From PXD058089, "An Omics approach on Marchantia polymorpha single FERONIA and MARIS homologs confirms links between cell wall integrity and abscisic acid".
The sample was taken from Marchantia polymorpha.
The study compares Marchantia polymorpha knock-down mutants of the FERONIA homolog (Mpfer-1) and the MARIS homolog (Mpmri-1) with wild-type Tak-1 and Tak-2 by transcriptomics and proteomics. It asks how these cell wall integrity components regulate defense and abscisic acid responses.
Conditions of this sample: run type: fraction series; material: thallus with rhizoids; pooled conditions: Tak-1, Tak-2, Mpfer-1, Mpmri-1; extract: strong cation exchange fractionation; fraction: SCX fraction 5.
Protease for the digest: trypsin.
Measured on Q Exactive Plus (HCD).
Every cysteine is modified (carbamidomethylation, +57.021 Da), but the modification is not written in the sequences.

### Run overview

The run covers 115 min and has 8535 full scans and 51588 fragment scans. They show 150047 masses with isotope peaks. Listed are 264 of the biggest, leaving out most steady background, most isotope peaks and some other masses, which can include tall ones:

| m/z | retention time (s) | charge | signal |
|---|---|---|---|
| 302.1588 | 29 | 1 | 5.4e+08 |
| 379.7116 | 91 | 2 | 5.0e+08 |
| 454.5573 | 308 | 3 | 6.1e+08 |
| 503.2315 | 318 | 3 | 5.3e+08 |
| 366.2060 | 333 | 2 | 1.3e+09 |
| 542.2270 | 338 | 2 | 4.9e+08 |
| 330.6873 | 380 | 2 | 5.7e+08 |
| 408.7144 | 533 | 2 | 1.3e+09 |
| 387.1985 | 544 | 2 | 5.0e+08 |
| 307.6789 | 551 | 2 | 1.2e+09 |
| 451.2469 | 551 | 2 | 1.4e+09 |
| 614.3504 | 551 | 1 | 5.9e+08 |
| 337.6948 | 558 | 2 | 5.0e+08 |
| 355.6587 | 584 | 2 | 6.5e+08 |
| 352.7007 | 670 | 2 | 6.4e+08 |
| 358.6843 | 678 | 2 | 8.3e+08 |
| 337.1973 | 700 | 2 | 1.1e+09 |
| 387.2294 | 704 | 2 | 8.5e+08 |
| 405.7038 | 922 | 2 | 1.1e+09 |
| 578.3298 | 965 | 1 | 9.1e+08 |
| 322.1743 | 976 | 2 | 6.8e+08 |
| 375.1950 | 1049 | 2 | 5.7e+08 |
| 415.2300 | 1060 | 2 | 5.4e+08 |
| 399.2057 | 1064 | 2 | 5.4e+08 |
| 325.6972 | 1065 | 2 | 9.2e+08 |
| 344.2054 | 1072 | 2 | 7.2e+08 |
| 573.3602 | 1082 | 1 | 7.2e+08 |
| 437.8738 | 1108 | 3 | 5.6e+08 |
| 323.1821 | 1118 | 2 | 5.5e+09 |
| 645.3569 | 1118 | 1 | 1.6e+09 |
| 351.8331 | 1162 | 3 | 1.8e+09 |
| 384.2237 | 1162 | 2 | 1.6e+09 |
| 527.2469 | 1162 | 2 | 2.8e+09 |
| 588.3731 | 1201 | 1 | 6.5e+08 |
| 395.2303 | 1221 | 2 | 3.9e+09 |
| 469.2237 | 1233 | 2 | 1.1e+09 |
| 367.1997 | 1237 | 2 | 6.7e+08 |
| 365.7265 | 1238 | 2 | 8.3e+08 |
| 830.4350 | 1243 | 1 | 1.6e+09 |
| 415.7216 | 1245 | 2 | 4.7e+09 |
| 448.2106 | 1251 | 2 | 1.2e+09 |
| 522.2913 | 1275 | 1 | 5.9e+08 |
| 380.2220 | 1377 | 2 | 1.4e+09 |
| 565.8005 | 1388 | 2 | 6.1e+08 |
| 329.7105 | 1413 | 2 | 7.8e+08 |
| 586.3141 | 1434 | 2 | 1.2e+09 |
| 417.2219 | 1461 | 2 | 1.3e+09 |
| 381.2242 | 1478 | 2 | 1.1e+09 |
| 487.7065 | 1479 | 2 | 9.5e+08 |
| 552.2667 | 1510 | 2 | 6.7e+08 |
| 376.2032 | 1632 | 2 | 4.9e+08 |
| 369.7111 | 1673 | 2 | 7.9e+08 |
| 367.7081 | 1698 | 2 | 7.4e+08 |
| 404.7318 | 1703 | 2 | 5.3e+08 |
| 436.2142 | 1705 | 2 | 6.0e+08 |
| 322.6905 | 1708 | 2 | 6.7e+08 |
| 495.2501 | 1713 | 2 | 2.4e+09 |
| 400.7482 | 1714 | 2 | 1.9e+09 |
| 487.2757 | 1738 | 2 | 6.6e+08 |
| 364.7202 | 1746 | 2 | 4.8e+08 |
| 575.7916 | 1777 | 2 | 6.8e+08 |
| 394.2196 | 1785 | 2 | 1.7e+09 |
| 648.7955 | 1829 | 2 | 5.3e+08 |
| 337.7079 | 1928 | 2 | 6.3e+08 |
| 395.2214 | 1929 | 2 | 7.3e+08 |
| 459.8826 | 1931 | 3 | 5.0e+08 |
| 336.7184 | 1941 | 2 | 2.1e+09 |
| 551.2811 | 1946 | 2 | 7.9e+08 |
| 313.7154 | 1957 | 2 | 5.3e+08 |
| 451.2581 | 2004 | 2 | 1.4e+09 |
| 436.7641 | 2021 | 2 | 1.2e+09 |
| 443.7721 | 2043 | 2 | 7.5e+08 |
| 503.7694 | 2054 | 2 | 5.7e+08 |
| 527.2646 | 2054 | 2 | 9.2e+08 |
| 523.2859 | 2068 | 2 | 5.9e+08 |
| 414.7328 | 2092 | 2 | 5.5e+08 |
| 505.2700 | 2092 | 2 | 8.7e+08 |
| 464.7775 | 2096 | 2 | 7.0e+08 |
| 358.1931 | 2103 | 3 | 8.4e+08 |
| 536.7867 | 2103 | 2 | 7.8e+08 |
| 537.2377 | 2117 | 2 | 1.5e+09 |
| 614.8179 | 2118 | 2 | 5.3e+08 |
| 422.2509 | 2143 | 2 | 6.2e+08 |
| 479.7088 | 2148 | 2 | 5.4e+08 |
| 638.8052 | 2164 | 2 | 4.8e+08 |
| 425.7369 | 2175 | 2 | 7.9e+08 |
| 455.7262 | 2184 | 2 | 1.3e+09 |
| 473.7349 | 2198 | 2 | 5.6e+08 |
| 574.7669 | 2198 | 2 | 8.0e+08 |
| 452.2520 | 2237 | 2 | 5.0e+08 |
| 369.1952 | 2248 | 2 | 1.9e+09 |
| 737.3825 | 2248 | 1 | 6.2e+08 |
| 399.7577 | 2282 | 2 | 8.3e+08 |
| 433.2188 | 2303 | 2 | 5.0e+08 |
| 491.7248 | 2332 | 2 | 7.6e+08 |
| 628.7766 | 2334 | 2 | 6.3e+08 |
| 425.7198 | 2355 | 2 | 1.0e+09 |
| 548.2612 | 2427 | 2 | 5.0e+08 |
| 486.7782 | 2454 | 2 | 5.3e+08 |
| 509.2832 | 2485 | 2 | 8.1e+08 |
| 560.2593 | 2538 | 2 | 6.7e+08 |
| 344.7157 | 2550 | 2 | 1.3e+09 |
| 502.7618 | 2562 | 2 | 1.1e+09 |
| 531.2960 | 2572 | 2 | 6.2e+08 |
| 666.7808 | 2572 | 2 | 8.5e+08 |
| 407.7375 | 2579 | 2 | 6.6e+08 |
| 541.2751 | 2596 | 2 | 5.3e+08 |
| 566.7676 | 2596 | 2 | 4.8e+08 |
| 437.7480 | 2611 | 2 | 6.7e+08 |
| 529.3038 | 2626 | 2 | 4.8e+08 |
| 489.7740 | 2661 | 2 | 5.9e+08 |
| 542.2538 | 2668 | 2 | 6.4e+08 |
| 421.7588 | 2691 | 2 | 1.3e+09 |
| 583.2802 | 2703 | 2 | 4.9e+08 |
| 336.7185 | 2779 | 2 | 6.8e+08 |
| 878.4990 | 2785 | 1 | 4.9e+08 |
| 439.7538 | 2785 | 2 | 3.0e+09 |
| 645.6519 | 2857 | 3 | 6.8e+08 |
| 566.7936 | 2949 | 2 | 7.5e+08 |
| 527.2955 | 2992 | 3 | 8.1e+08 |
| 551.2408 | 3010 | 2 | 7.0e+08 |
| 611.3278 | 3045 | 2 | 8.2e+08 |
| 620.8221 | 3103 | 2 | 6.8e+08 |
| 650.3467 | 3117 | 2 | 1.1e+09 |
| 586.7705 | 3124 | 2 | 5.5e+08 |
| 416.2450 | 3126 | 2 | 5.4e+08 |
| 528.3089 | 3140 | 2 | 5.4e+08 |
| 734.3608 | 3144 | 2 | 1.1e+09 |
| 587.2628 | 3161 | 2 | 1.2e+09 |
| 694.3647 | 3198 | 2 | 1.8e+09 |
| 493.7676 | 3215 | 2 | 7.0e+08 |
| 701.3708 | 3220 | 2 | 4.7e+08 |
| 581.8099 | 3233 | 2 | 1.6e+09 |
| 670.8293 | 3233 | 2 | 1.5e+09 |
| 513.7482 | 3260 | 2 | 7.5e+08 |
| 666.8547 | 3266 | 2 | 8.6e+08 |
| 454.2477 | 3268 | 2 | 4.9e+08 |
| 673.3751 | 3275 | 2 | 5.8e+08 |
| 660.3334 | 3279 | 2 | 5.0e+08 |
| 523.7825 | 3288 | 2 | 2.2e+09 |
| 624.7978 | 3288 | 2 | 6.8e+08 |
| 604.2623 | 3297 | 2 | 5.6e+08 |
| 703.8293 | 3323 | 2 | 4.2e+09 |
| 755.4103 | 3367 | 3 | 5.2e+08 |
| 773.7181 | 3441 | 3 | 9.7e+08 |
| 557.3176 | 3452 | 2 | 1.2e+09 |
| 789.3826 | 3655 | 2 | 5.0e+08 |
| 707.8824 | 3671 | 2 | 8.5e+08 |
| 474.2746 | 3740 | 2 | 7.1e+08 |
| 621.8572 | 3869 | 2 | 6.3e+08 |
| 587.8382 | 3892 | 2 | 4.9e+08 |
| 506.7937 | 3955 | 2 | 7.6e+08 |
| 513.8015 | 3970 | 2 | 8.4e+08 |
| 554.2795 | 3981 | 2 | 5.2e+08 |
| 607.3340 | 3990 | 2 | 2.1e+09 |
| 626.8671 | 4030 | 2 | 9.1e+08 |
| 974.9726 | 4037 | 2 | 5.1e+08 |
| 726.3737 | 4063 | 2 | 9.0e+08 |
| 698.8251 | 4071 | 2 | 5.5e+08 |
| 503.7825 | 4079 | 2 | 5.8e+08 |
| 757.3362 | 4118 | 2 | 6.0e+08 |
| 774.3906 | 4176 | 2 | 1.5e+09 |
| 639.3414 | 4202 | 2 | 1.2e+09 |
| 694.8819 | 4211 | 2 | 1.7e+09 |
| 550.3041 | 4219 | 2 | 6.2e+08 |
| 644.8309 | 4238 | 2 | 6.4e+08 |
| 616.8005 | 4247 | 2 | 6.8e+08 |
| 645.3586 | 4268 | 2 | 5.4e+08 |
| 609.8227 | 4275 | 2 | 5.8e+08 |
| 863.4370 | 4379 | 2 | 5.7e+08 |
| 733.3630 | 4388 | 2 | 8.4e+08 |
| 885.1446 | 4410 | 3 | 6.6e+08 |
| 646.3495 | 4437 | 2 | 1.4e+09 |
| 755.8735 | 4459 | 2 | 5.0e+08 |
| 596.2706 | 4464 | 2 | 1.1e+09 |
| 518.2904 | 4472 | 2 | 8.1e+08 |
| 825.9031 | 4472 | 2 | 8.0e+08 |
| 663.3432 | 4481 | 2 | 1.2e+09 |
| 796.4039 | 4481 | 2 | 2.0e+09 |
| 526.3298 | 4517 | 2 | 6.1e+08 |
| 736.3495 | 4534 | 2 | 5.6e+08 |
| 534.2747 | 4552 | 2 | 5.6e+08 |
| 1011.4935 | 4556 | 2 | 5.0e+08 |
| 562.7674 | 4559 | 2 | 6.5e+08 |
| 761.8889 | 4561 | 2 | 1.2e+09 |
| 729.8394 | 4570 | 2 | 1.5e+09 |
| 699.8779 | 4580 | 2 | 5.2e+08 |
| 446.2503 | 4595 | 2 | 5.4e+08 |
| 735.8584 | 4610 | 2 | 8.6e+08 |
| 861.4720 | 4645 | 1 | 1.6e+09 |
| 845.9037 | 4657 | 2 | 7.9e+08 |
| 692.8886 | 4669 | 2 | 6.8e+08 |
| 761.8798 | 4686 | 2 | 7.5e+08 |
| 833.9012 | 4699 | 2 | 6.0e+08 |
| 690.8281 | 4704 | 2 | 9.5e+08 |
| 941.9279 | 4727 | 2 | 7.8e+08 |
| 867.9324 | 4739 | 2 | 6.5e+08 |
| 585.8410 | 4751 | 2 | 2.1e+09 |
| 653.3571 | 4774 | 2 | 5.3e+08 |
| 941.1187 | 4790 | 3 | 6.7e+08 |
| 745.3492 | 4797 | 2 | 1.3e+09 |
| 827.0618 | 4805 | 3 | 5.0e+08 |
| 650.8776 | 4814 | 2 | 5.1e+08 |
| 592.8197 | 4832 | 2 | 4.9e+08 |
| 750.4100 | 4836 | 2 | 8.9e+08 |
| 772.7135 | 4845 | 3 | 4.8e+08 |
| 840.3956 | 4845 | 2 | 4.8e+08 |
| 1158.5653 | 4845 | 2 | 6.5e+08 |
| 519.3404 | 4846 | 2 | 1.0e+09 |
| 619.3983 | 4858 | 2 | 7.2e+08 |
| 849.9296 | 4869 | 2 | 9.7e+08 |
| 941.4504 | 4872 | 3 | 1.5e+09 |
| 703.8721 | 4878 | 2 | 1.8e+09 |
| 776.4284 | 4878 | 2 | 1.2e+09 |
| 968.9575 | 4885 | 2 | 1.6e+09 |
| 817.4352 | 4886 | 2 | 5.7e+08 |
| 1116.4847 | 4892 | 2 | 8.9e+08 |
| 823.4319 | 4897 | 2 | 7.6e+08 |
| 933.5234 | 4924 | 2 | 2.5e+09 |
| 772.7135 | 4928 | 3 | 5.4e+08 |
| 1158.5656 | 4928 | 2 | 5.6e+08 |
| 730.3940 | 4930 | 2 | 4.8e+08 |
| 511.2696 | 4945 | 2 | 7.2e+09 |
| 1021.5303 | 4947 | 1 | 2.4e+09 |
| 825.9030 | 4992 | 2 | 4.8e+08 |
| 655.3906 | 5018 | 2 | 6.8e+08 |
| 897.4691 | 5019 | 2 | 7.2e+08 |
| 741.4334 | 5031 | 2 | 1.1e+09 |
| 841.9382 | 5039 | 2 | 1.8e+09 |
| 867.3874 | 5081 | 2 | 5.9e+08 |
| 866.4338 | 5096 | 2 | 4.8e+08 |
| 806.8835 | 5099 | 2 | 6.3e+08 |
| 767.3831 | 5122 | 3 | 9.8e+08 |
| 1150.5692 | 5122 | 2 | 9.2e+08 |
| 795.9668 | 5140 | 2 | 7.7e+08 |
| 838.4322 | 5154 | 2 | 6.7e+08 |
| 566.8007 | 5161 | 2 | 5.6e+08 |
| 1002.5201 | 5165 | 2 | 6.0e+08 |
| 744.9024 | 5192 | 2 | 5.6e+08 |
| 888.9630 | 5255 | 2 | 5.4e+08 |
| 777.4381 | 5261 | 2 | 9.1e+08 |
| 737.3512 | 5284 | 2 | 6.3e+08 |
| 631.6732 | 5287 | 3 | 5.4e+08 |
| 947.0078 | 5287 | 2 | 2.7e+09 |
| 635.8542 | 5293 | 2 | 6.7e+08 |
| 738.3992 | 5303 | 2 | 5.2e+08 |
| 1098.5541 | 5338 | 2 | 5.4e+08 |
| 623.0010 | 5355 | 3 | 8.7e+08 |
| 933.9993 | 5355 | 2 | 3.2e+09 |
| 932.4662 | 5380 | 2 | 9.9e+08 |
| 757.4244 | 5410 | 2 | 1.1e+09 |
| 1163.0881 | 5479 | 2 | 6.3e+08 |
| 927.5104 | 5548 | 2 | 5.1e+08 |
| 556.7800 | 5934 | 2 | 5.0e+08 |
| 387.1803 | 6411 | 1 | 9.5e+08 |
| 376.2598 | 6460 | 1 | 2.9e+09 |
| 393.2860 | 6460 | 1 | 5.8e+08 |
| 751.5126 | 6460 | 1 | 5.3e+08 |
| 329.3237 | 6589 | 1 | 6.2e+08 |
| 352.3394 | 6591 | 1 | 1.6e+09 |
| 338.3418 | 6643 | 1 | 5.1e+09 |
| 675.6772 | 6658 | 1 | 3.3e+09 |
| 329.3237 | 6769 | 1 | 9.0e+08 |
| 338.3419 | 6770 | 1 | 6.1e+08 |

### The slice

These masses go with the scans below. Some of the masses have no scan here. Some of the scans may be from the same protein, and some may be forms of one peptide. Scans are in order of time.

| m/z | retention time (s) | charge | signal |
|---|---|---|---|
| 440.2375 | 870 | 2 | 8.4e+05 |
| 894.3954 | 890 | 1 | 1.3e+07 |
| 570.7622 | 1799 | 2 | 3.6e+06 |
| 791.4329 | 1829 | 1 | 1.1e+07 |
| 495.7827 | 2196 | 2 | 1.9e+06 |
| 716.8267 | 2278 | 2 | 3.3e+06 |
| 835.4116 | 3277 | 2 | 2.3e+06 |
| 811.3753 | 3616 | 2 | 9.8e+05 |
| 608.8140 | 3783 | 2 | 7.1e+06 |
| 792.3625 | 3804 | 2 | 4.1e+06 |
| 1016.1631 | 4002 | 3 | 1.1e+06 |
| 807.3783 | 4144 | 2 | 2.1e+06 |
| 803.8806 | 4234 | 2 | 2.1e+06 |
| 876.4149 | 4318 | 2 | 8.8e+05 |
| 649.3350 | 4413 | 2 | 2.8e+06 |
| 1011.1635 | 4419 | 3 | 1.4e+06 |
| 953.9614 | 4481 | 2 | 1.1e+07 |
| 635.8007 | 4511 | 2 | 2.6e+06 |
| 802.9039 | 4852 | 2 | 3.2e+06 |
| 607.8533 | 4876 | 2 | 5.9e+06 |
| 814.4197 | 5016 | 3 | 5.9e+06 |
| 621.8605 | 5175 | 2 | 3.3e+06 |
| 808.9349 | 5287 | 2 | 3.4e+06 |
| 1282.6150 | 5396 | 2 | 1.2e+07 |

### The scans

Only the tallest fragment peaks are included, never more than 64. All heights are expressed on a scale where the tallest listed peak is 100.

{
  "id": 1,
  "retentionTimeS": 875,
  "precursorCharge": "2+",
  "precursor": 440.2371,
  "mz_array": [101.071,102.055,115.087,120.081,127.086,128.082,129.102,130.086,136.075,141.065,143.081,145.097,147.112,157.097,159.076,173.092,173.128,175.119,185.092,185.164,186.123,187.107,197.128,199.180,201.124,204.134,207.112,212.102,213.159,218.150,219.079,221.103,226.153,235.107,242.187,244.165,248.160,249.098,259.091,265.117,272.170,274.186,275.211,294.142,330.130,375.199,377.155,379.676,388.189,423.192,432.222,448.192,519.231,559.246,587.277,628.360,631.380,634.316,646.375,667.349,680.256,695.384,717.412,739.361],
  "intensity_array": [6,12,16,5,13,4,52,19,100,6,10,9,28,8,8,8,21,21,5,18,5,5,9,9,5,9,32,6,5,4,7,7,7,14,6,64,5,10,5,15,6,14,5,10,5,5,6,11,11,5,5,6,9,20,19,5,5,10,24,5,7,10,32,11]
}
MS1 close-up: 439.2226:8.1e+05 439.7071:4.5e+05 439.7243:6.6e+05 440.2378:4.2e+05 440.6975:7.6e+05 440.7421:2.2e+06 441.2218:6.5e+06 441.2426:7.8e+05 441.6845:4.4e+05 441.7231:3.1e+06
Best hit: (pyro)-QHQAALTK (probable)
Fragment matches:
147.112,y1
248.160,y2
631.380,y6
249.098,b2
377.155,b3
448.192,b4
519.231,b5
129.102,y1-H2O
130.086,y1-NH3
221.103,a2
101.071,imm(Q)

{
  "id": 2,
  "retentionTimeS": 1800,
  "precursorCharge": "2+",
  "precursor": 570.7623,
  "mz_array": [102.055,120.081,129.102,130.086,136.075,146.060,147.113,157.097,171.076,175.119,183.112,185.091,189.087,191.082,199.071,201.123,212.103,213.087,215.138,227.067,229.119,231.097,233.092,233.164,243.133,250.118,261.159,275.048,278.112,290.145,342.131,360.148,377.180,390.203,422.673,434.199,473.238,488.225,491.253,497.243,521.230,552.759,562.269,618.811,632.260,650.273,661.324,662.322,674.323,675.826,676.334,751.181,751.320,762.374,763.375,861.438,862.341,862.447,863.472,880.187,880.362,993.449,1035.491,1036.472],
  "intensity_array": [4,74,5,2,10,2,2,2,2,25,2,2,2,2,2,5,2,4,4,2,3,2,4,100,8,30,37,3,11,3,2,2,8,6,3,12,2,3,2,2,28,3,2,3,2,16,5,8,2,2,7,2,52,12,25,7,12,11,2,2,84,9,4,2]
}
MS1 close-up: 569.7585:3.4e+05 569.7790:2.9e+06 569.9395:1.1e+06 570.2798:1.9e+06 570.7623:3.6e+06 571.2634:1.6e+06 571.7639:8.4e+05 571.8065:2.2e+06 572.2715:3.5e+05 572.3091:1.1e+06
Best hit: FLETESGSDR (confident)
Fragment matches:
175.119,y1
290.145,y2
377.180,y3
434.199,y4
521.230,y5
650.273,y6
751.320,y7
880.362,y8
993.449,y9
261.159,b2
390.203,b3
491.253,b4
360.148,y3-NH3
632.260,y6-H2O
488.225,y9-H2O++
473.238,b4-H2O
233.164,a2
213.087,internal ET-H2O
215.138,internal LE-CO
231.097,internal ET
243.133,internal LE
102.055,imm(E)
120.081,imm(F)

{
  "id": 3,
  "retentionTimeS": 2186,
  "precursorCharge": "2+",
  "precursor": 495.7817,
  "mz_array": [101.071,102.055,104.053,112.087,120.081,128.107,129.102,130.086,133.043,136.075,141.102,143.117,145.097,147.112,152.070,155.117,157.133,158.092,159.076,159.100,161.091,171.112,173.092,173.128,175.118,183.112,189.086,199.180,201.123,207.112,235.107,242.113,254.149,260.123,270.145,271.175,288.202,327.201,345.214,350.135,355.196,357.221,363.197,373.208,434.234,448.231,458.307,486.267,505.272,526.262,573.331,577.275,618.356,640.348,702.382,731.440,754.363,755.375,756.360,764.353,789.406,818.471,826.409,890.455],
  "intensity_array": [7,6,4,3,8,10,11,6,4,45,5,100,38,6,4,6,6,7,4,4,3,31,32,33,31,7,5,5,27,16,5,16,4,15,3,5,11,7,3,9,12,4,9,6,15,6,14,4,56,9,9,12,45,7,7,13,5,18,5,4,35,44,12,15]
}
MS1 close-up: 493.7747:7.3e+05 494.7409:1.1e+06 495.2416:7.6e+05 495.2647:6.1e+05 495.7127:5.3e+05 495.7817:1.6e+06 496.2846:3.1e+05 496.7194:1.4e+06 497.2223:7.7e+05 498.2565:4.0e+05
Best hit: TASLIAASTR (confident)
Fragment matches:
175.118,y1
363.197,y3
434.234,y4
505.272,y5
618.356,y6
731.440,y7
818.471,y8
173.092,b2
260.123,b3
373.208,b4
158.092,y1-NH3
357.221,y7-H2O++
242.113,b3-H2O
355.196,b4-H2O
145.097,a2
345.214,a4
112.087,imm(R-NH3)

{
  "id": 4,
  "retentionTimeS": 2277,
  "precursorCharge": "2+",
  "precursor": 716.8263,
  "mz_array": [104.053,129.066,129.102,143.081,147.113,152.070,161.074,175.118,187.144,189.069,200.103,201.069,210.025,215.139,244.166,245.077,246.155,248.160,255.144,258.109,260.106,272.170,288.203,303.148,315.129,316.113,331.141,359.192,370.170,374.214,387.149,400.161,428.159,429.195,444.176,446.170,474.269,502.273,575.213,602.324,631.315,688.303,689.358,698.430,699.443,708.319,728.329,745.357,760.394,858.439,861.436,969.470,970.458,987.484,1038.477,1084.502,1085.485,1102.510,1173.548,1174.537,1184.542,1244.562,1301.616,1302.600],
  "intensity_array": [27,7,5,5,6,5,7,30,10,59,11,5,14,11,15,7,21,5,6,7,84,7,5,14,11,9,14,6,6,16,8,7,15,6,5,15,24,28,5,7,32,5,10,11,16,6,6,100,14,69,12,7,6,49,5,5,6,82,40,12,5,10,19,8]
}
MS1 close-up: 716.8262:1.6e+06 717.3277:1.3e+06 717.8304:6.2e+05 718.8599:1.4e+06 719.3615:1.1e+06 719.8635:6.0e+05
Best hit: MGAADELNEQQAR (confident)
Fragment matches:
175.118,y1
246.155,y2
374.214,y3
502.273,y4
631.315,y5
745.357,y6
858.439,y7
987.484,y8
1102.510,y9
1173.548,y10
1301.616,y12
189.069,b2
260.106,b3
331.141,b4
446.170,b5
575.213,b6
728.329,y6-NH3
969.470,y8-H2O
970.458,y8-NH3
1084.502,y9-H2O
1085.485,y9-NH3
428.159,b5-H2O
161.074,a2
303.148,a4
708.319,precursor-NH3++
129.066,internal GA
143.081,internal AA
200.103,internal QA
245.077,internal DE
258.109,internal EQ
315.129,internal GAAD
316.113,internal ADE
387.149,internal AADE
429.195,internal ADEL
104.053,imm(M)

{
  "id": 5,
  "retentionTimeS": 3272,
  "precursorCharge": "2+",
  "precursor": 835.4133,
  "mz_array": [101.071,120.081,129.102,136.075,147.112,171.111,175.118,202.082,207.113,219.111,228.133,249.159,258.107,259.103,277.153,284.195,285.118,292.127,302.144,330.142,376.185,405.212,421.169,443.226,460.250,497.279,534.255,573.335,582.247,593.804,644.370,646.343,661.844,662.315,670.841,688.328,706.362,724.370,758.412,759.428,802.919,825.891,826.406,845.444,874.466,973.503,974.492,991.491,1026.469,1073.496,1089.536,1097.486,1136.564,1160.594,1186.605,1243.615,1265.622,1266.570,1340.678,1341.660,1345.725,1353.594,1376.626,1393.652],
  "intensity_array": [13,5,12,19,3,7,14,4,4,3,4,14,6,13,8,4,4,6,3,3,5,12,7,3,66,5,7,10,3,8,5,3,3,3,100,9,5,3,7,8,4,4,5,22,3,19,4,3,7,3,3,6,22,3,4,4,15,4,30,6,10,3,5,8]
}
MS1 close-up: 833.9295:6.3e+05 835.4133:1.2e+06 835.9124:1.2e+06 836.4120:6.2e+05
Best hit: LYQEYQSNALPSTR (confident)
Fragment matches:
175.118,y1
460.250,y4
573.335,y5
644.370,y6
758.412,y7
845.444,y8
973.503,y9
1136.564,y10
277.153,b2
405.212,b3
534.255,b4
1097.486,b9
443.226,y4-NH3
688.328,y12-H2O++
249.159,a2
826.406,precursor-H2O++
202.082,internal SN
258.107,internal QE
292.127,internal YQ
330.142,internal QSN
421.169,internal YQE
101.071,imm(Q)
136.075,imm(Y)

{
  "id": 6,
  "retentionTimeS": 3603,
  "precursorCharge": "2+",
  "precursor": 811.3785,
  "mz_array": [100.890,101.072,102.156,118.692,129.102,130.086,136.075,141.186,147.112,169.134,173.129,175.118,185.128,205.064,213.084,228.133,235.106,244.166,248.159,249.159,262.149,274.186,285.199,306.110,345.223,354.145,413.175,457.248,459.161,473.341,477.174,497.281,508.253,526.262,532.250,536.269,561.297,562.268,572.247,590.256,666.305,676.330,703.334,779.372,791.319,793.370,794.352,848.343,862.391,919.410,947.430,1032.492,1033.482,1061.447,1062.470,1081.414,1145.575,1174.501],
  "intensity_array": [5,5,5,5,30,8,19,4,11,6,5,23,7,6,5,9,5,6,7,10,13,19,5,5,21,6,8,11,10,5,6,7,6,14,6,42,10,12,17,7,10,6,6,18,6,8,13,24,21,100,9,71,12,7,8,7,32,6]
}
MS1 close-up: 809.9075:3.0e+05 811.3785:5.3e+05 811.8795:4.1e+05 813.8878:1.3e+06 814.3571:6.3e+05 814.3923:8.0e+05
Best hit: GGGTGM(ox)ILGGEDTDGLR (confident)
Fragment matches:
175.118,y1
345.223,y3
561.297,y5
676.330,y6
862.391,y8
919.410,y9
1032.492,y10
1145.575,y11
477.174,b6
590.256,b7
703.334,b8
1061.447,b12
666.305,y13-H2O++
413.175,b6-CH4SO
459.161,b6-H2O
526.262,b7-CH4SO
572.247,b7-H2O
562.268,a7
779.372,precursor-CH4SO++
205.064,internal GM(ox)
228.133,internal LGG
306.110,internal TGM(ox)

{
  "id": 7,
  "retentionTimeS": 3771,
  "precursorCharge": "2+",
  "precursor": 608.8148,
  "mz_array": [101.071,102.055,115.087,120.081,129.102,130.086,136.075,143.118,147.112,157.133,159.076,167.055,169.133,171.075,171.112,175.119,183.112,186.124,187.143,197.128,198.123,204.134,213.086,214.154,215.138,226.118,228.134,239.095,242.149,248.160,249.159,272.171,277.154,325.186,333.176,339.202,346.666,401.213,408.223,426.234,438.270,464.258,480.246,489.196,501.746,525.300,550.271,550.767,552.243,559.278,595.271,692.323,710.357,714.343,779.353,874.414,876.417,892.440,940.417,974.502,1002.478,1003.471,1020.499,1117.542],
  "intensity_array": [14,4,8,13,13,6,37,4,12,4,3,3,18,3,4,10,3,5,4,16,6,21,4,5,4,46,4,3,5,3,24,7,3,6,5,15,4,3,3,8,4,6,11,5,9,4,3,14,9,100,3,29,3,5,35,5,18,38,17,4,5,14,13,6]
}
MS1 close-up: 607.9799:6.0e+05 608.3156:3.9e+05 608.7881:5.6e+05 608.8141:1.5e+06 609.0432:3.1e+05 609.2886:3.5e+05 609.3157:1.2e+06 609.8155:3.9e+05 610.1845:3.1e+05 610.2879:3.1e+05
Best hit: VPQLSPDFEGK (confident)
Fragment matches:
147.112,y1
204.134,y2
333.176,y3
480.246,y4
595.271,y5
692.323,y6
346.666,y6++
779.353,y7
892.440,y8
1020.499,y9
1117.542,y10
559.278,y10++
197.128,b2
325.186,b3
438.270,b4
525.300,b5
129.102,y1-H2O
130.086,y1-NH3
186.124,y2-H2O
1002.478,y9-H2O
1003.471,y9-NH3
501.746,y9-H2O++
550.271,y10-H2O++
550.767,y10-NH3++
169.133,a2
198.123,internal PQ-CO
213.086,internal PD
214.154,internal QL-CO
226.118,internal PQ
242.149,internal QL
339.202,internal PQL
426.234,internal PQLS
489.196,internal PDFE
101.071,imm(Q)
102.055,imm(E)
120.081,imm(F)

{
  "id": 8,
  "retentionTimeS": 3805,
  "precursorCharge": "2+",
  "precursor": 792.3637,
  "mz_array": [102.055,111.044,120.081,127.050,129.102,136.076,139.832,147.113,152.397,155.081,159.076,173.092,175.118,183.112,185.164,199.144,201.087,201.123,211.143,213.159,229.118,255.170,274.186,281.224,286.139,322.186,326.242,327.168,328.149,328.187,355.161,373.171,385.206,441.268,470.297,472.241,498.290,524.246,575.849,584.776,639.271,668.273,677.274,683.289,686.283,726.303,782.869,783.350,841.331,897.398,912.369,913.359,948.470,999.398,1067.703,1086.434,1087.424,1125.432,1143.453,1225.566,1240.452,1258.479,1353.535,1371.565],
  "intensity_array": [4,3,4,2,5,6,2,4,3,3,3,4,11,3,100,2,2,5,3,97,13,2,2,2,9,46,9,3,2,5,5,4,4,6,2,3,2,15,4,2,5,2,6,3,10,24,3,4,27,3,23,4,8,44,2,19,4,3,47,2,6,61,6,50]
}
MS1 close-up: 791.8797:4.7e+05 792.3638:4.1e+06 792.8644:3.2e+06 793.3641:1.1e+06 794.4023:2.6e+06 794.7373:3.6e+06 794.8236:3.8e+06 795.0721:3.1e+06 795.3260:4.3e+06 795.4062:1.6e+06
Best hit: LVLDGSSADSDSDFR (confident)
Fragment matches:
175.118,y1
322.186,y2
524.246,y4
639.271,y5
726.303,y6
841.331,y7
912.369,y8
999.398,y9
1086.434,y10
1143.453,y11
1258.479,y12
1371.565,y13
686.283,y13++
213.159,b2
326.242,b3
441.268,b4
498.290,b5
1125.432,y11-H2O
677.274,y13-H2O++
185.164,a2
470.297,a5
783.350,precursor-H2O++
159.076,internal SA
201.123,internal LD-CO
229.118,internal LD
286.139,internal LDG
328.187,internal VLD
373.171,internal LDGS
385.206,internal VLDG
120.081,imm(F)

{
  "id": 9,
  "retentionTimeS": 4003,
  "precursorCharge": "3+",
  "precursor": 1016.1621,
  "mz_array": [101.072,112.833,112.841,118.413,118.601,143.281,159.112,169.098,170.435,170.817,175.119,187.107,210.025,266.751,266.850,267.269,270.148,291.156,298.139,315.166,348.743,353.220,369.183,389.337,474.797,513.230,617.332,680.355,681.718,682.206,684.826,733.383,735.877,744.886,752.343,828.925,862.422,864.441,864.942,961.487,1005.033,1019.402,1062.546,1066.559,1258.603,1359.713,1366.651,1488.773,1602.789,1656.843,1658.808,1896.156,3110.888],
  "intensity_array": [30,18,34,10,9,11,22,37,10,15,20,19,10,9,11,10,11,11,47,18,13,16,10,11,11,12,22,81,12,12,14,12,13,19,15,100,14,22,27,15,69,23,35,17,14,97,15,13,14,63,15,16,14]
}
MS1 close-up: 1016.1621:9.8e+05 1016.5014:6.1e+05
Best hit: SVQSEM(ox)GGSSAPALAPAEPTVTVETEEAKR selected as M+1 (probable)
Fragment matches:
175.119,y1
733.383,y6
862.422,y7
961.487,y8
1062.546,y9
1359.713,y12
680.355,y12++
1488.773,y13
744.886,y13++
1656.843,y15
828.925,y15++
864.441,y16++
1005.033,y19++
187.107,b2
315.166,b3
735.877,y13-H2O++
169.098,b2-H2O
298.139,b3-NH3
513.230,b5-H2O
1019.402,b11-H2O
159.112,a2
353.220,internal APAL
101.072,imm(Q)
864.942,y16++ isotope

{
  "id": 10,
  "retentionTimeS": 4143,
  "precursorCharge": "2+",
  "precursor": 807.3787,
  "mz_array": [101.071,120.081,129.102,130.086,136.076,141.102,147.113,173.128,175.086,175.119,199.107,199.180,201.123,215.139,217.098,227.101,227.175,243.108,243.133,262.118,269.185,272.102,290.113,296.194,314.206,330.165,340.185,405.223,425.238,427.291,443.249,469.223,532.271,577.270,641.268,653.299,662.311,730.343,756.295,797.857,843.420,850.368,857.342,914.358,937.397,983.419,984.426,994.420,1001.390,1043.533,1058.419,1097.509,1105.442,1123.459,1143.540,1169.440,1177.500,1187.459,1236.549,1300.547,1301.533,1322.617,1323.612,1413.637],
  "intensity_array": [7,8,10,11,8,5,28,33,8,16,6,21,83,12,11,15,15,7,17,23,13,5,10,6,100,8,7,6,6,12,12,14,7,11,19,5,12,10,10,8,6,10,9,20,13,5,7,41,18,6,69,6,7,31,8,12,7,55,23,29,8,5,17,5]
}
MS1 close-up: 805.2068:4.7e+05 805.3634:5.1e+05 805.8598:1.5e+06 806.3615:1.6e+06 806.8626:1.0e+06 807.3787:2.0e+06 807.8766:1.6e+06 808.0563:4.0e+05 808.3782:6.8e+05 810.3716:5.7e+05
Best hit: SLIIEGSGTDGDFM(ox)R (confident)
Fragment matches:
175.119,y1
469.223,y3
641.268,y5
756.295,y6
857.342,y7
914.358,y8
1001.390,y9
1058.419,y10
1187.459,y11
1300.547,y12
1413.637,y13
201.123,b2
314.206,b3
427.291,b4
405.223,y3-CH4SO
577.270,y5-CH4SO
850.368,y8-CH4SO
937.397,y9-CH4SO
994.420,y10-CH4SO
1123.459,y11-CH4SO
1169.440,y11-H2O
1236.549,y12-CH4SO
296.194,b3-H2O
173.128,a2
199.180,internal LI-CO
215.139,internal IE-CO
227.175,internal LI
243.133,internal IE
120.081,imm(F)

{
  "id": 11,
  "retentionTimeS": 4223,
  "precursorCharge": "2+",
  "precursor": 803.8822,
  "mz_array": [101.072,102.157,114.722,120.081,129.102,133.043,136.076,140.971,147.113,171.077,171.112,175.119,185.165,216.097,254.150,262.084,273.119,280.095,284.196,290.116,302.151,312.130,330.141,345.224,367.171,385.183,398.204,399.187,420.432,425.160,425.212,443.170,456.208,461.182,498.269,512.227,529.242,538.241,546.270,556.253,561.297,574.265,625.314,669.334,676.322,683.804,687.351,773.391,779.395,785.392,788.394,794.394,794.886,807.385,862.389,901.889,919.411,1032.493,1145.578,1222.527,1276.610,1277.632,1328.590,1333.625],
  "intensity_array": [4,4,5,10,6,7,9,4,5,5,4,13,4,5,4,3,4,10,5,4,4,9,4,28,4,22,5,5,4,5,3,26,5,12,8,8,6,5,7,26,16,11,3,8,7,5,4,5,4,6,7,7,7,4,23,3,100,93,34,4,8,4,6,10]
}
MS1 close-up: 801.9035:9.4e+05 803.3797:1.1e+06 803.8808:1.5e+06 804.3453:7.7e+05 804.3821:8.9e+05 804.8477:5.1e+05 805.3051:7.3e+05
Best hit: GGGTGMILGGEDTDGLR selected as M+1 (confident)
Fragment matches:
175.119,y1
345.224,y3
561.297,y5
676.322,y6
862.389,y8
919.411,y9
1032.493,y10
1145.578,y11
1276.610,y12
273.119,b4
330.141,b5
461.182,b6
574.265,b7
687.351,b8
312.130,b5-H2O
443.170,b6-H2O
556.253,b7-H2O
669.334,b8-H2O
546.270,a7
171.112,internal LG
216.097,internal GGT
284.196,internal ILG
290.116,internal TGM
302.151,internal GMI

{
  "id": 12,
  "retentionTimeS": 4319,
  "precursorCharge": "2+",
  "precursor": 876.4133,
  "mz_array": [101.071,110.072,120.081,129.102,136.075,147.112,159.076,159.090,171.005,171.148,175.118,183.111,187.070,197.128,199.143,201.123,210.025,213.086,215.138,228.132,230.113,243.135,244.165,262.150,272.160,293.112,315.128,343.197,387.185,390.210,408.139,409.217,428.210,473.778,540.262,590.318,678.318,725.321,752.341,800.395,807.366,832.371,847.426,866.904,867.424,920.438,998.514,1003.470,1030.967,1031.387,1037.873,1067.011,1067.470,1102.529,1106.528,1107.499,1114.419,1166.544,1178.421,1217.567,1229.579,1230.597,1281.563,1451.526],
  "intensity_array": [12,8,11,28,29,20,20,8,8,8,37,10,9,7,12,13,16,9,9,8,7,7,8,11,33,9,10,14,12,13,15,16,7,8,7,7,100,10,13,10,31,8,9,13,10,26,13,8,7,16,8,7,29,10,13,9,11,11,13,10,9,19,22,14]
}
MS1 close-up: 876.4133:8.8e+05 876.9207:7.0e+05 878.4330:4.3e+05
Best hit: SALAQDVM(ox)LEPGDAYR (confident)
Fragment matches:
175.118,y1
409.217,y3
678.318,y6
807.366,y7
920.438,y8
1067.470,y9
1166.544,y10
1281.563,y11
159.076,b2
272.160,b3
343.197,b4
832.371,b8
1217.567,y11-CH4SO
244.165,a3
867.424,precursor-H2O++
187.070,internal DA
215.138,internal LE-CO
243.135,internal LE
315.128,internal AQD
428.210,internal LAQD
101.071,imm(Q)
136.075,imm(Y)

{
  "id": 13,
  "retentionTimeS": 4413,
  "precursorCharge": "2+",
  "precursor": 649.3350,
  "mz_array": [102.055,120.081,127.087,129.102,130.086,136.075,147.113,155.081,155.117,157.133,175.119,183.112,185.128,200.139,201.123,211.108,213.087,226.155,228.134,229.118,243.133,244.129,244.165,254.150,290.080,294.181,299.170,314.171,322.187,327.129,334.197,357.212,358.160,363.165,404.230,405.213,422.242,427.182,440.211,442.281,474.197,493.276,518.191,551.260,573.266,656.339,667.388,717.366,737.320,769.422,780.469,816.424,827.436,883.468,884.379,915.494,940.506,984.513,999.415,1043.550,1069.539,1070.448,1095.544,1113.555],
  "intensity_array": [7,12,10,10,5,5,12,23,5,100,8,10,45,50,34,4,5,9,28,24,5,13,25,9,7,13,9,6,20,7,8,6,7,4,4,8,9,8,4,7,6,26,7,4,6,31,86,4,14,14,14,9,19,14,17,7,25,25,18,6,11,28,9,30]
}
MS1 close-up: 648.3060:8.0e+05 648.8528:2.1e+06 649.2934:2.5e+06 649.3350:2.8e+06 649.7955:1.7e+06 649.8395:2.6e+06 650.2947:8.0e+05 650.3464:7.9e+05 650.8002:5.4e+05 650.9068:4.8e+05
Best hit: DLECLPQGPLR (confident)
Fragment matches:
175.119,y1
442.281,y4
667.388,y6
334.197,y6++
780.469,y7
940.506,y8
1069.539,y9
229.118,b2
358.160,b3
518.191,b4
211.108,b2-H2O
201.123,a2
493.276,internal PQGPL
102.055,imm(E)

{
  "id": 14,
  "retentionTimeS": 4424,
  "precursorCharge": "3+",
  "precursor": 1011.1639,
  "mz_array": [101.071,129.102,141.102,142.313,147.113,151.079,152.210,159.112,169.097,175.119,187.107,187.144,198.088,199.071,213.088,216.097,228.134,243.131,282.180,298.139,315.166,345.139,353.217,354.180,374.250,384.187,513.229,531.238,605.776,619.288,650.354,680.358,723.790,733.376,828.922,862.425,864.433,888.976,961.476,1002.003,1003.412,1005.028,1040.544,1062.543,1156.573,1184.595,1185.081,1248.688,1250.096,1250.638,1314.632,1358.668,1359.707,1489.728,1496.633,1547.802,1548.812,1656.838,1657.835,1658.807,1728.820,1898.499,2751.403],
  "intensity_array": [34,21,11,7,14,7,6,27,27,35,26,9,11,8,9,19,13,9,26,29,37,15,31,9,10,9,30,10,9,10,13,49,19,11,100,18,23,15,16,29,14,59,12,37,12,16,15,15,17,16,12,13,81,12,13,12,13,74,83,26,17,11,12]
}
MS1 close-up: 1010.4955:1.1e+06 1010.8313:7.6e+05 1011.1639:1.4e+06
Best hit: SVQSEMGGSSAPALAPAEPTVTVETEEAKR selected as M+2 (confident)
Fragment matches:
175.119,y1
374.250,y3
733.376,y6
862.425,y7
1062.543,y9
1359.707,y12
680.358,y12++
1656.838,y15
828.922,y15++
864.433,y16++
1005.028,y19++
1040.544,y20++
1184.595,y24++
1314.632,y26++
187.107,b2
315.166,b3
531.238,b5
169.097,b2-H2O
298.139,b3-NH3
384.187,b4-H2O
513.229,b5-H2O
1003.412,b11-H2O
159.112,a2
198.088,internal QS-H2O
216.097,internal QS
228.134,internal VQ
282.180,internal PAL
345.139,internal QSE
353.217,internal APAL
101.071,imm(Q)
1657.835,y15 isotope

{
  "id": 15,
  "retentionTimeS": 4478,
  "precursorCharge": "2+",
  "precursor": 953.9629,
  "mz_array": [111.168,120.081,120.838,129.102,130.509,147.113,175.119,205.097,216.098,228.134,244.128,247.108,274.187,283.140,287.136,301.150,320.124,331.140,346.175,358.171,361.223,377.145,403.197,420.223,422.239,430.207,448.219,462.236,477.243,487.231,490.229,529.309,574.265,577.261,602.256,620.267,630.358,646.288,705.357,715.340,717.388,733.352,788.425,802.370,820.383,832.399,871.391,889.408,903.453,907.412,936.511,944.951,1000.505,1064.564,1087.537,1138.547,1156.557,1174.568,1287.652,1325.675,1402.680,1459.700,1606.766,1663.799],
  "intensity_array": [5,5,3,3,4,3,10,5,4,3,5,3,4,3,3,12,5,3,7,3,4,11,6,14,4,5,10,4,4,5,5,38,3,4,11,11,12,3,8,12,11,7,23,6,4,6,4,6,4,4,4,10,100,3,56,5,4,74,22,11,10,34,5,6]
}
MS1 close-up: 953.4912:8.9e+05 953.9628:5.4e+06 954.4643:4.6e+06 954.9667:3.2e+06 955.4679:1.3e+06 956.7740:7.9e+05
Best hit: SGVGFGDLSSPDASTPASVR (confident)
Fragment matches:
175.119,y1
274.187,y2
361.223,y3
529.309,y5
630.358,y6
717.388,y7
788.425,y8
903.453,y9
1000.505,y10
1087.537,y11
1174.568,y12
1287.652,y13
1402.680,y14
1459.700,y15
1606.766,y16
1663.799,y17
832.399,y17++
244.128,b3
301.150,b4
448.219,b5
620.267,b7
733.352,b8
820.383,b9
907.412,b10
1156.557,y12-H2O
283.140,b4-H2O
430.207,b5-H2O
487.231,b6-H2O
602.256,b7-H2O
715.340,b8-H2O
802.370,b9-H2O
889.408,b10-H2O
420.223,a5
705.357,a8
944.951,precursor-H2O++
205.097,internal GF
320.124,internal FGD
377.145,internal GFGD
120.081,imm(F)

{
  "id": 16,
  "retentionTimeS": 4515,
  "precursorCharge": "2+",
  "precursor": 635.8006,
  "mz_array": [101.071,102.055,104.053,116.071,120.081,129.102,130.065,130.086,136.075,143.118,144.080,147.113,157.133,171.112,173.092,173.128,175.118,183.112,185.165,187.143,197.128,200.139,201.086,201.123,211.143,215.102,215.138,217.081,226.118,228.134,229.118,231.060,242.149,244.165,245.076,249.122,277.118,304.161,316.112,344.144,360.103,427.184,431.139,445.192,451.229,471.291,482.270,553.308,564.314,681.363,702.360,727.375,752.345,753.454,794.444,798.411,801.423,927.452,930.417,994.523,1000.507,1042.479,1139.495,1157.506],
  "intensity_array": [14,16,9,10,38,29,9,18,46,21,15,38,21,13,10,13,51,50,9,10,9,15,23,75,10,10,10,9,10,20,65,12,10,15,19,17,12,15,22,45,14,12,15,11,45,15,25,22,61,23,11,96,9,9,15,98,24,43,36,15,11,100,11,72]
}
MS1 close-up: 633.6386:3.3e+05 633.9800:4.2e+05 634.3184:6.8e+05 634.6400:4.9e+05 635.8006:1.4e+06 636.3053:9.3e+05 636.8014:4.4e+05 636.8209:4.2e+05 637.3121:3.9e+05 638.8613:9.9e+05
Best hit: LDDEAYLFER (confident)
Fragment matches:
175.118,y1
304.161,y2
451.229,y3
564.314,y4
727.375,y5
798.411,y6
927.452,y7
1042.479,y8
1157.506,y9
229.118,b2
344.144,b3
1139.495,y9-H2O
201.123,a2
173.092,internal EA-CO
201.086,internal EA
217.081,internal DE-CO
231.060,internal DD
245.076,internal DE
249.122,internal FE-CO
277.118,internal FE
316.112,internal DEA
360.103,internal DDE
431.139,internal DDEA
102.055,imm(E)
120.081,imm(F)
136.075,imm(Y)

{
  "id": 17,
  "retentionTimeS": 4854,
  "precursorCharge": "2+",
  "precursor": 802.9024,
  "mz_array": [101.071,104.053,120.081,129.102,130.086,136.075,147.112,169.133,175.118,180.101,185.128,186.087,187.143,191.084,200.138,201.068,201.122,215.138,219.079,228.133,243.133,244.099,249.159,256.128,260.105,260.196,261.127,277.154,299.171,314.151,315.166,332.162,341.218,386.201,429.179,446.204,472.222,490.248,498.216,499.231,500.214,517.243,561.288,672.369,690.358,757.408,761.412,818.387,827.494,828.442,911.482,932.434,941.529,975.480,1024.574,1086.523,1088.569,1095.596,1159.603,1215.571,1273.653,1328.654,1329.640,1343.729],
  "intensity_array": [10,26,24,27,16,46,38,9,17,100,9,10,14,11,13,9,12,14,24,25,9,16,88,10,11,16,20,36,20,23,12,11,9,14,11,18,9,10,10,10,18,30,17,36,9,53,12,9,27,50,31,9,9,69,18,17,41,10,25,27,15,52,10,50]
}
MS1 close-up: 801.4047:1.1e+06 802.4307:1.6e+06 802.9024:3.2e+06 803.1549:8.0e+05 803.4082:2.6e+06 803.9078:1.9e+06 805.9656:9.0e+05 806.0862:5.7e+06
Best hit: MSLNAIM(ox)APVADDLK (confident)
Fragment matches:
147.112,y1
260.196,y2
490.248,y4
561.288,y5
757.408,y7
828.442,y8
975.480,y9
1088.569,y10
1159.603,y11
1273.653,y12
219.079,b2
332.162,b3
446.204,b4
517.243,b5
129.102,y1-H2O
130.086,y1-NH3
911.482,y9-CH4SO
1095.596,y11-CH4SO
201.068,b2-H2O
314.151,b3-H2O
429.179,b4-NH3
499.231,b5-H2O
500.214,b5-NH3
191.084,a2
299.171,internal LNA
315.166,internal SLN
386.201,internal SLNA
498.216,internal PVADD
104.053,imm(M)

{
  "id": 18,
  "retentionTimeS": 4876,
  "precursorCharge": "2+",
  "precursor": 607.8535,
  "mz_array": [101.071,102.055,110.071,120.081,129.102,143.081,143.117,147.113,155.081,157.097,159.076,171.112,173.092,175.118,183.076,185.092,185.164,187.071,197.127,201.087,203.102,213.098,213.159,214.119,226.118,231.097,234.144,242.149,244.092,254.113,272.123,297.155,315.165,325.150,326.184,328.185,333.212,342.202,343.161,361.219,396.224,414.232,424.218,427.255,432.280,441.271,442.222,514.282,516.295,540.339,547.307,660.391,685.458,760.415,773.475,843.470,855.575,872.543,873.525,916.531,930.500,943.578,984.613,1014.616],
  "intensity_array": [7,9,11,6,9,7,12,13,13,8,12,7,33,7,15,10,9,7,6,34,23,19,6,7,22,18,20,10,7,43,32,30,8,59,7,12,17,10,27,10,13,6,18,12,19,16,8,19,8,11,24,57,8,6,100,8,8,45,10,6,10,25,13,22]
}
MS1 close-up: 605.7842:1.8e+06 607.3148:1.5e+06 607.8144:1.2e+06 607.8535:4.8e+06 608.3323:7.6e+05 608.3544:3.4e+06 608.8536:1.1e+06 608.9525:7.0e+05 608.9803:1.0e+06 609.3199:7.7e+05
Best hit: EAAAVILDVVSK (confident)
Fragment matches:
147.113,y1
234.144,y2
333.212,y3
432.280,y4
547.307,y5
660.391,y6
773.475,y7
872.543,y8
943.578,y9
1014.616,y10
201.087,b2
272.123,b3
343.161,b4
129.102,y1-H2O
183.076,b2-H2O
254.113,b3-H2O
325.150,b4-H2O
424.218,b5-H2O
102.055,a1
173.092,a2
315.165,a4
143.081,internal AA
143.117,internal AV-CO
171.112,internal AV
185.164,internal VI-CO
213.159,internal VI
214.119,internal AAA
242.149,internal AAV
328.185,internal LDV
342.202,internal ILD
427.255,internal LDVV
441.271,internal VILD

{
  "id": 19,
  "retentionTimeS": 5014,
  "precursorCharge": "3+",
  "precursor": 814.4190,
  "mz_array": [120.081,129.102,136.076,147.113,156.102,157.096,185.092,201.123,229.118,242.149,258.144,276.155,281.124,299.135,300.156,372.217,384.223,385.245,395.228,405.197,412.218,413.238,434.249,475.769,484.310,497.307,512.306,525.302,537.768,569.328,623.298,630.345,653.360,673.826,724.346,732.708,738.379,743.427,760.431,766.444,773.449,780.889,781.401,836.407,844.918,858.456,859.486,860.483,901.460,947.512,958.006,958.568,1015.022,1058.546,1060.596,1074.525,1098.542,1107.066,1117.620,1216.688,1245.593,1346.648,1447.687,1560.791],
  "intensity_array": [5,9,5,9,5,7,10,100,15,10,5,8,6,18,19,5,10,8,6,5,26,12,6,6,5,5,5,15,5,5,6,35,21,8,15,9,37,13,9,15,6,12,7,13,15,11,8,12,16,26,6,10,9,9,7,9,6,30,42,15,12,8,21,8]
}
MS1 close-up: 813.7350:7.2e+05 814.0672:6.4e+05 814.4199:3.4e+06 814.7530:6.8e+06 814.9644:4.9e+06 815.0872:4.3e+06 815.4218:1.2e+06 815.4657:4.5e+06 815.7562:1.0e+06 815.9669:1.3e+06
Best hit: DIPSNLLQITTGNSEDLPKEEK (confident)
Fragment matches:
147.113,y1
276.155,y2
405.197,y3
630.345,y5
743.427,y6
372.217,y6++
858.456,y7
1074.525,y9
537.768,y9++
1245.593,y11
623.298,y11++
1346.648,y12
673.826,y12++
1447.687,y13
724.346,y13++
780.889,y14++
844.918,y15++
901.460,y16++
958.006,y17++
1015.022,y18++
1058.546,y19++
1107.066,y20++
738.379,y20+++
229.118,b2
129.102,y1-H2O
258.144,y2-H2O
836.407,y15-NH3++
201.123,a2
157.096,internal PS-CO
185.092,internal PS
242.149,internal LQ
281.124,internal PSN-H2O
299.135,internal PSN
412.218,internal IPSN
525.302,internal PSNLL
653.360,internal PSNLLQ
Likely interfering peptide: EGLLVGISSGAATAAAIK/2 at m/z 814.96, with b3 300.156, b4 413.238, b5 512.306, b6 569.328, y9 773.449, y10 860.483, y11 947.512, y12 1060.596, y13 1117.620, y14 1216.688

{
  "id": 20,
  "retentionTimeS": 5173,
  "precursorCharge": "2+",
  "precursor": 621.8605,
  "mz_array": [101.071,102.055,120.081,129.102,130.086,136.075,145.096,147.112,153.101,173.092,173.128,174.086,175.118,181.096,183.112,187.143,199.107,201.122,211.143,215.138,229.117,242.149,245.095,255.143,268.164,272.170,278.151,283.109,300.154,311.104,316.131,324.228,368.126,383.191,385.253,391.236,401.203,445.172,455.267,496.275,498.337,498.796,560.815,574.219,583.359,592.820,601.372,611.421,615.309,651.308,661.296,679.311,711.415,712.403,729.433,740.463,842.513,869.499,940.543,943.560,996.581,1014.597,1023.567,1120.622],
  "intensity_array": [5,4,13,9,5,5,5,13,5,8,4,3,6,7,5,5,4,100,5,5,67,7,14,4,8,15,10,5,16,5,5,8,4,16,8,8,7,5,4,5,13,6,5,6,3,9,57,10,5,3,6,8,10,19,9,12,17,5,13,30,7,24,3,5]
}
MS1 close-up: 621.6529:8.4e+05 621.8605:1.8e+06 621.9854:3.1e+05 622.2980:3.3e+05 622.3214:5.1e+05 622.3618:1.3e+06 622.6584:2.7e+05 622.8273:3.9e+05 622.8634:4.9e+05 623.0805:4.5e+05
Best hit: DLATLQPLLMK (confident)
Fragment matches:
147.112,y1
278.151,y2
391.236,y3
601.372,y5
729.433,y6
842.513,y7
943.560,y8
1014.597,y9
229.117,b2
300.154,b3
401.203,b4
129.102,y1-H2O
130.086,y1-NH3
712.403,y6-NH3
996.581,y9-H2O
498.796,y9-H2O++
383.191,b4-H2O
496.275,b5-H2O
201.122,a2
145.096,internal AT-CO
173.092,internal AT
187.143,internal TL-CO
211.143,internal PL
215.138,internal TL
242.149,internal LQ
324.228,internal PLL
455.267,internal PLLM
101.071,imm(Q)
Likely interfering peptide: M(ox)YGPTIPM(ox)AEEILIPR/3 at m/z 621.65, with y1 175.118, y2 272.170, b2 311.104, b3 368.126, y3 385.253, y4 498.337, y5 611.421, b6 679.311, y6 740.463, y7 869.499, y8 940.543

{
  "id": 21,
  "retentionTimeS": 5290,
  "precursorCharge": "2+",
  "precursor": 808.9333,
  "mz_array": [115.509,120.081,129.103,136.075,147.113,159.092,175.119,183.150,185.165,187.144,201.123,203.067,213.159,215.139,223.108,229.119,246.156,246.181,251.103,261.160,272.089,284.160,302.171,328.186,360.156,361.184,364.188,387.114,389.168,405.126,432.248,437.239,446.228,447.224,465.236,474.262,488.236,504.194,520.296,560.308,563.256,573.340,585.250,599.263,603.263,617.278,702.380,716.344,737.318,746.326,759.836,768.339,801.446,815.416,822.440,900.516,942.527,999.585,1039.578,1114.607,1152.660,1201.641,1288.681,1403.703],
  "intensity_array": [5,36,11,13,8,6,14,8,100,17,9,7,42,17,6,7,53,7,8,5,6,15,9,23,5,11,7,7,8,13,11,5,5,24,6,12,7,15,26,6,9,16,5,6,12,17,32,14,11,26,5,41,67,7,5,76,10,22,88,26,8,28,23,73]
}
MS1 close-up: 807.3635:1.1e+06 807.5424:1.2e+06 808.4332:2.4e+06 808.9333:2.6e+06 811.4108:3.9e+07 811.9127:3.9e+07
Best hit: VIDSSDVVVEVLDAR selected as M+1 (confident)
Fragment matches:
175.119,y1
246.156,y2
361.184,y3
474.262,y4
573.340,y5
702.380,y6
801.446,y7
900.516,y8
999.585,y9
1114.607,y10
1201.641,y11
1288.681,y12
1403.703,y13
213.159,b2
328.186,b3
617.278,b6
716.344,b7
815.416,b8
599.263,b6-H2O
185.165,a2
201.123,internal ID-CO
203.067,internal DS
229.119,internal ID
389.168,internal SSDV
405.126,internal DSSD

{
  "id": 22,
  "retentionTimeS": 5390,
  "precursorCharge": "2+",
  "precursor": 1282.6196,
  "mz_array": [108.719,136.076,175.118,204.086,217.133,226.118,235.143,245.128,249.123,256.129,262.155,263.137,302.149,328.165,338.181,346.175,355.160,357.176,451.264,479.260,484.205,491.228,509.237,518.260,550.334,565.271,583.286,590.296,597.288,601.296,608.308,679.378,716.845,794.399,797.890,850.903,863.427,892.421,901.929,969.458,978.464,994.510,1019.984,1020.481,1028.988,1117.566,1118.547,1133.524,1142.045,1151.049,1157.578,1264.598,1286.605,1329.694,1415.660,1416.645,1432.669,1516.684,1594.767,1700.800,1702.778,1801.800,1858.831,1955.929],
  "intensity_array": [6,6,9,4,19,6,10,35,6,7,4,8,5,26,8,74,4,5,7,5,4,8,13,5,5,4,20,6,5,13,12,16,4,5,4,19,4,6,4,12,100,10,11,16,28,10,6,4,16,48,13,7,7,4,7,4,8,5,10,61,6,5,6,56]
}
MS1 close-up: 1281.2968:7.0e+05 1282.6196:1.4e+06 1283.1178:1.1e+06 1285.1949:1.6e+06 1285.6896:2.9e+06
Best hit: not identified
Some peaks fit a peptide that may have been co-isolated: YVPFTPGTPSTEEYSLDEVIYR/2 at m/z 1282.11, with y1 175.118, b2 263.137, y2 338.181, y3 451.264, y4 550.334, b5 608.308, y5 679.378, y6 794.399, b8 863.427, y9 1157.578, y11 1415.660, y14 1700.800, y17 1955.929

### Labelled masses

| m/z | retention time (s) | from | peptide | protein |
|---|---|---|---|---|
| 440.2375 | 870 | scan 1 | (pyro)-QHQAALTK | AAA+ ATPase domain-containing protein (A0A176WA38) |
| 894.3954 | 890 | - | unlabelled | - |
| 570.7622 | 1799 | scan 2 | FLETESGSDR | AAA+ ATPase domain-containing protein (A0A176WA38) |
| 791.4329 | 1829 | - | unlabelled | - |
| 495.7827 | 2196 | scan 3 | TASLIAASTR | Solanesyl diphosphate synthase (A0A176W998) |
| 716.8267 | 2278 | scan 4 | MGAADELNEQQAR | Vacuolar protein sorting-associated protein 28 homolog (A0A176VM22) |
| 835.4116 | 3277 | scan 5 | LYQEYQSNALPSTR | Nuclear/nucleolar GTPase 2 (A0A176VU66) |
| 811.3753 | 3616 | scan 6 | GGGTGM(ox)ILGGEDTDGLR | Nuclear/nucleolar GTPase 2 (A0A176VU66) |
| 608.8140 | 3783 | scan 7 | VPQLSPDFEGK | Vacuolar protein sorting-associated protein 28 homolog (A0A176VM22) |
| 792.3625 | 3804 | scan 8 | LVLDGSSADSDSDFR | FBD domain-containing protein (A0A176VZJ1) |
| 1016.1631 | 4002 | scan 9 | SVQSEM(ox)GGSSAPALAPAEPTVTVETEEAKR selected as M+1 | Nuclear/nucleolar GTPase 2 (A0A176VU66) |
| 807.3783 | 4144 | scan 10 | SLIIEGSGTDGDFM(ox)R | FBD domain-containing protein (A0A176VZJ1) |
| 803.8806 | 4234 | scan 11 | GGGTGMILGGEDTDGLR selected as M+1 | Nuclear/nucleolar GTPase 2 (A0A176VU66) |
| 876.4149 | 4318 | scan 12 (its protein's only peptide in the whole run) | SALAQDVM(ox)LEPGDAYR | Pre-rRNA-processing protein RIX1 N-terminal domain-containing protein (A0A176W8B8) (rests on one peptide) |
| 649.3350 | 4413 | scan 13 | DLECLPQGPLR | Solanesyl diphosphate synthase (A0A176W998) |
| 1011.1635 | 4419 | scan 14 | SVQSEMGGSSAPALAPAEPTVTVETEEAKR selected as M+2 | Nuclear/nucleolar GTPase 2 (A0A176VU66) |
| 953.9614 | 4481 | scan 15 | SGVGFGDLSSPDASTPASVR | AAA+ ATPase domain-containing protein (A0A176WA38) |
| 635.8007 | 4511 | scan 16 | LDDEAYLFER | AAA+ ATPase domain-containing protein (A0A176WA38) |
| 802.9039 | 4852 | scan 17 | MSLNAIM(ox)APVADDLK | Solanesyl diphosphate synthase (A0A176W998) |
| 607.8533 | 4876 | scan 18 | EAAAVILDVVSK | Nuclear/nucleolar GTPase 2 (A0A176VU66) |
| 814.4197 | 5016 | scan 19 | DIPSNLLQITTGNSEDLPKEEK | Nuclear/nucleolar GTPase 2 (A0A176VU66) |
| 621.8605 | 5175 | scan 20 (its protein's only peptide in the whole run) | DLATLQPLLMK | Diphthine--ammonia ligase (A0AAF6BF05) (rests on one peptide) |
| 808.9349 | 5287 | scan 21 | VIDSSDVVVEVLDAR selected as M+1 | Nuclear/nucleolar GTPase 2 (A0A176VU66) |
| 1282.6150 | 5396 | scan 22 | unlabelled | - |

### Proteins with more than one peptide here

- Scans 1, 2, 15 and 16: 4 peptides of AAA+ ATPase domain-containing protein (AXG93_3893s1160, A0A176WA38). These scans cover residues 864-873, 993-1000, 1094-1103 and 1144-1163 of its 1171 residues.
- Scans 3, 13 and 17: 3 peptides of Solanesyl diphosphate synthase (AXG93_509s1320, A0A176W998). These scans cover residues 142-156, 318-327 and 441-451 of its 466 residues.
- Scans 4 and 7: 2 peptides of Vacuolar protein sorting-associated protein 28 homolog (AXG93_4804s1130, A0A176VM22). These scans cover residues 208-218 and 231-243 of its 265 residues.
- Scans 5, 6, 9, 11, 14, 18, 19 and 21: 6 peptides of Nuclear/nucleolar GTPase 2 (AXG93_4343s1040, A0A176VU66). These scans cover residues 55-68, 170-186, 209-223, 470-503 and 578-607 of its 643 residues.
- Scans 8 and 10: 2 peptides of FBD domain-containing protein (AXG93_3457s1470, A0A176VZJ1). These scans cover residues 119-133 and 317-331 of its 394 residues.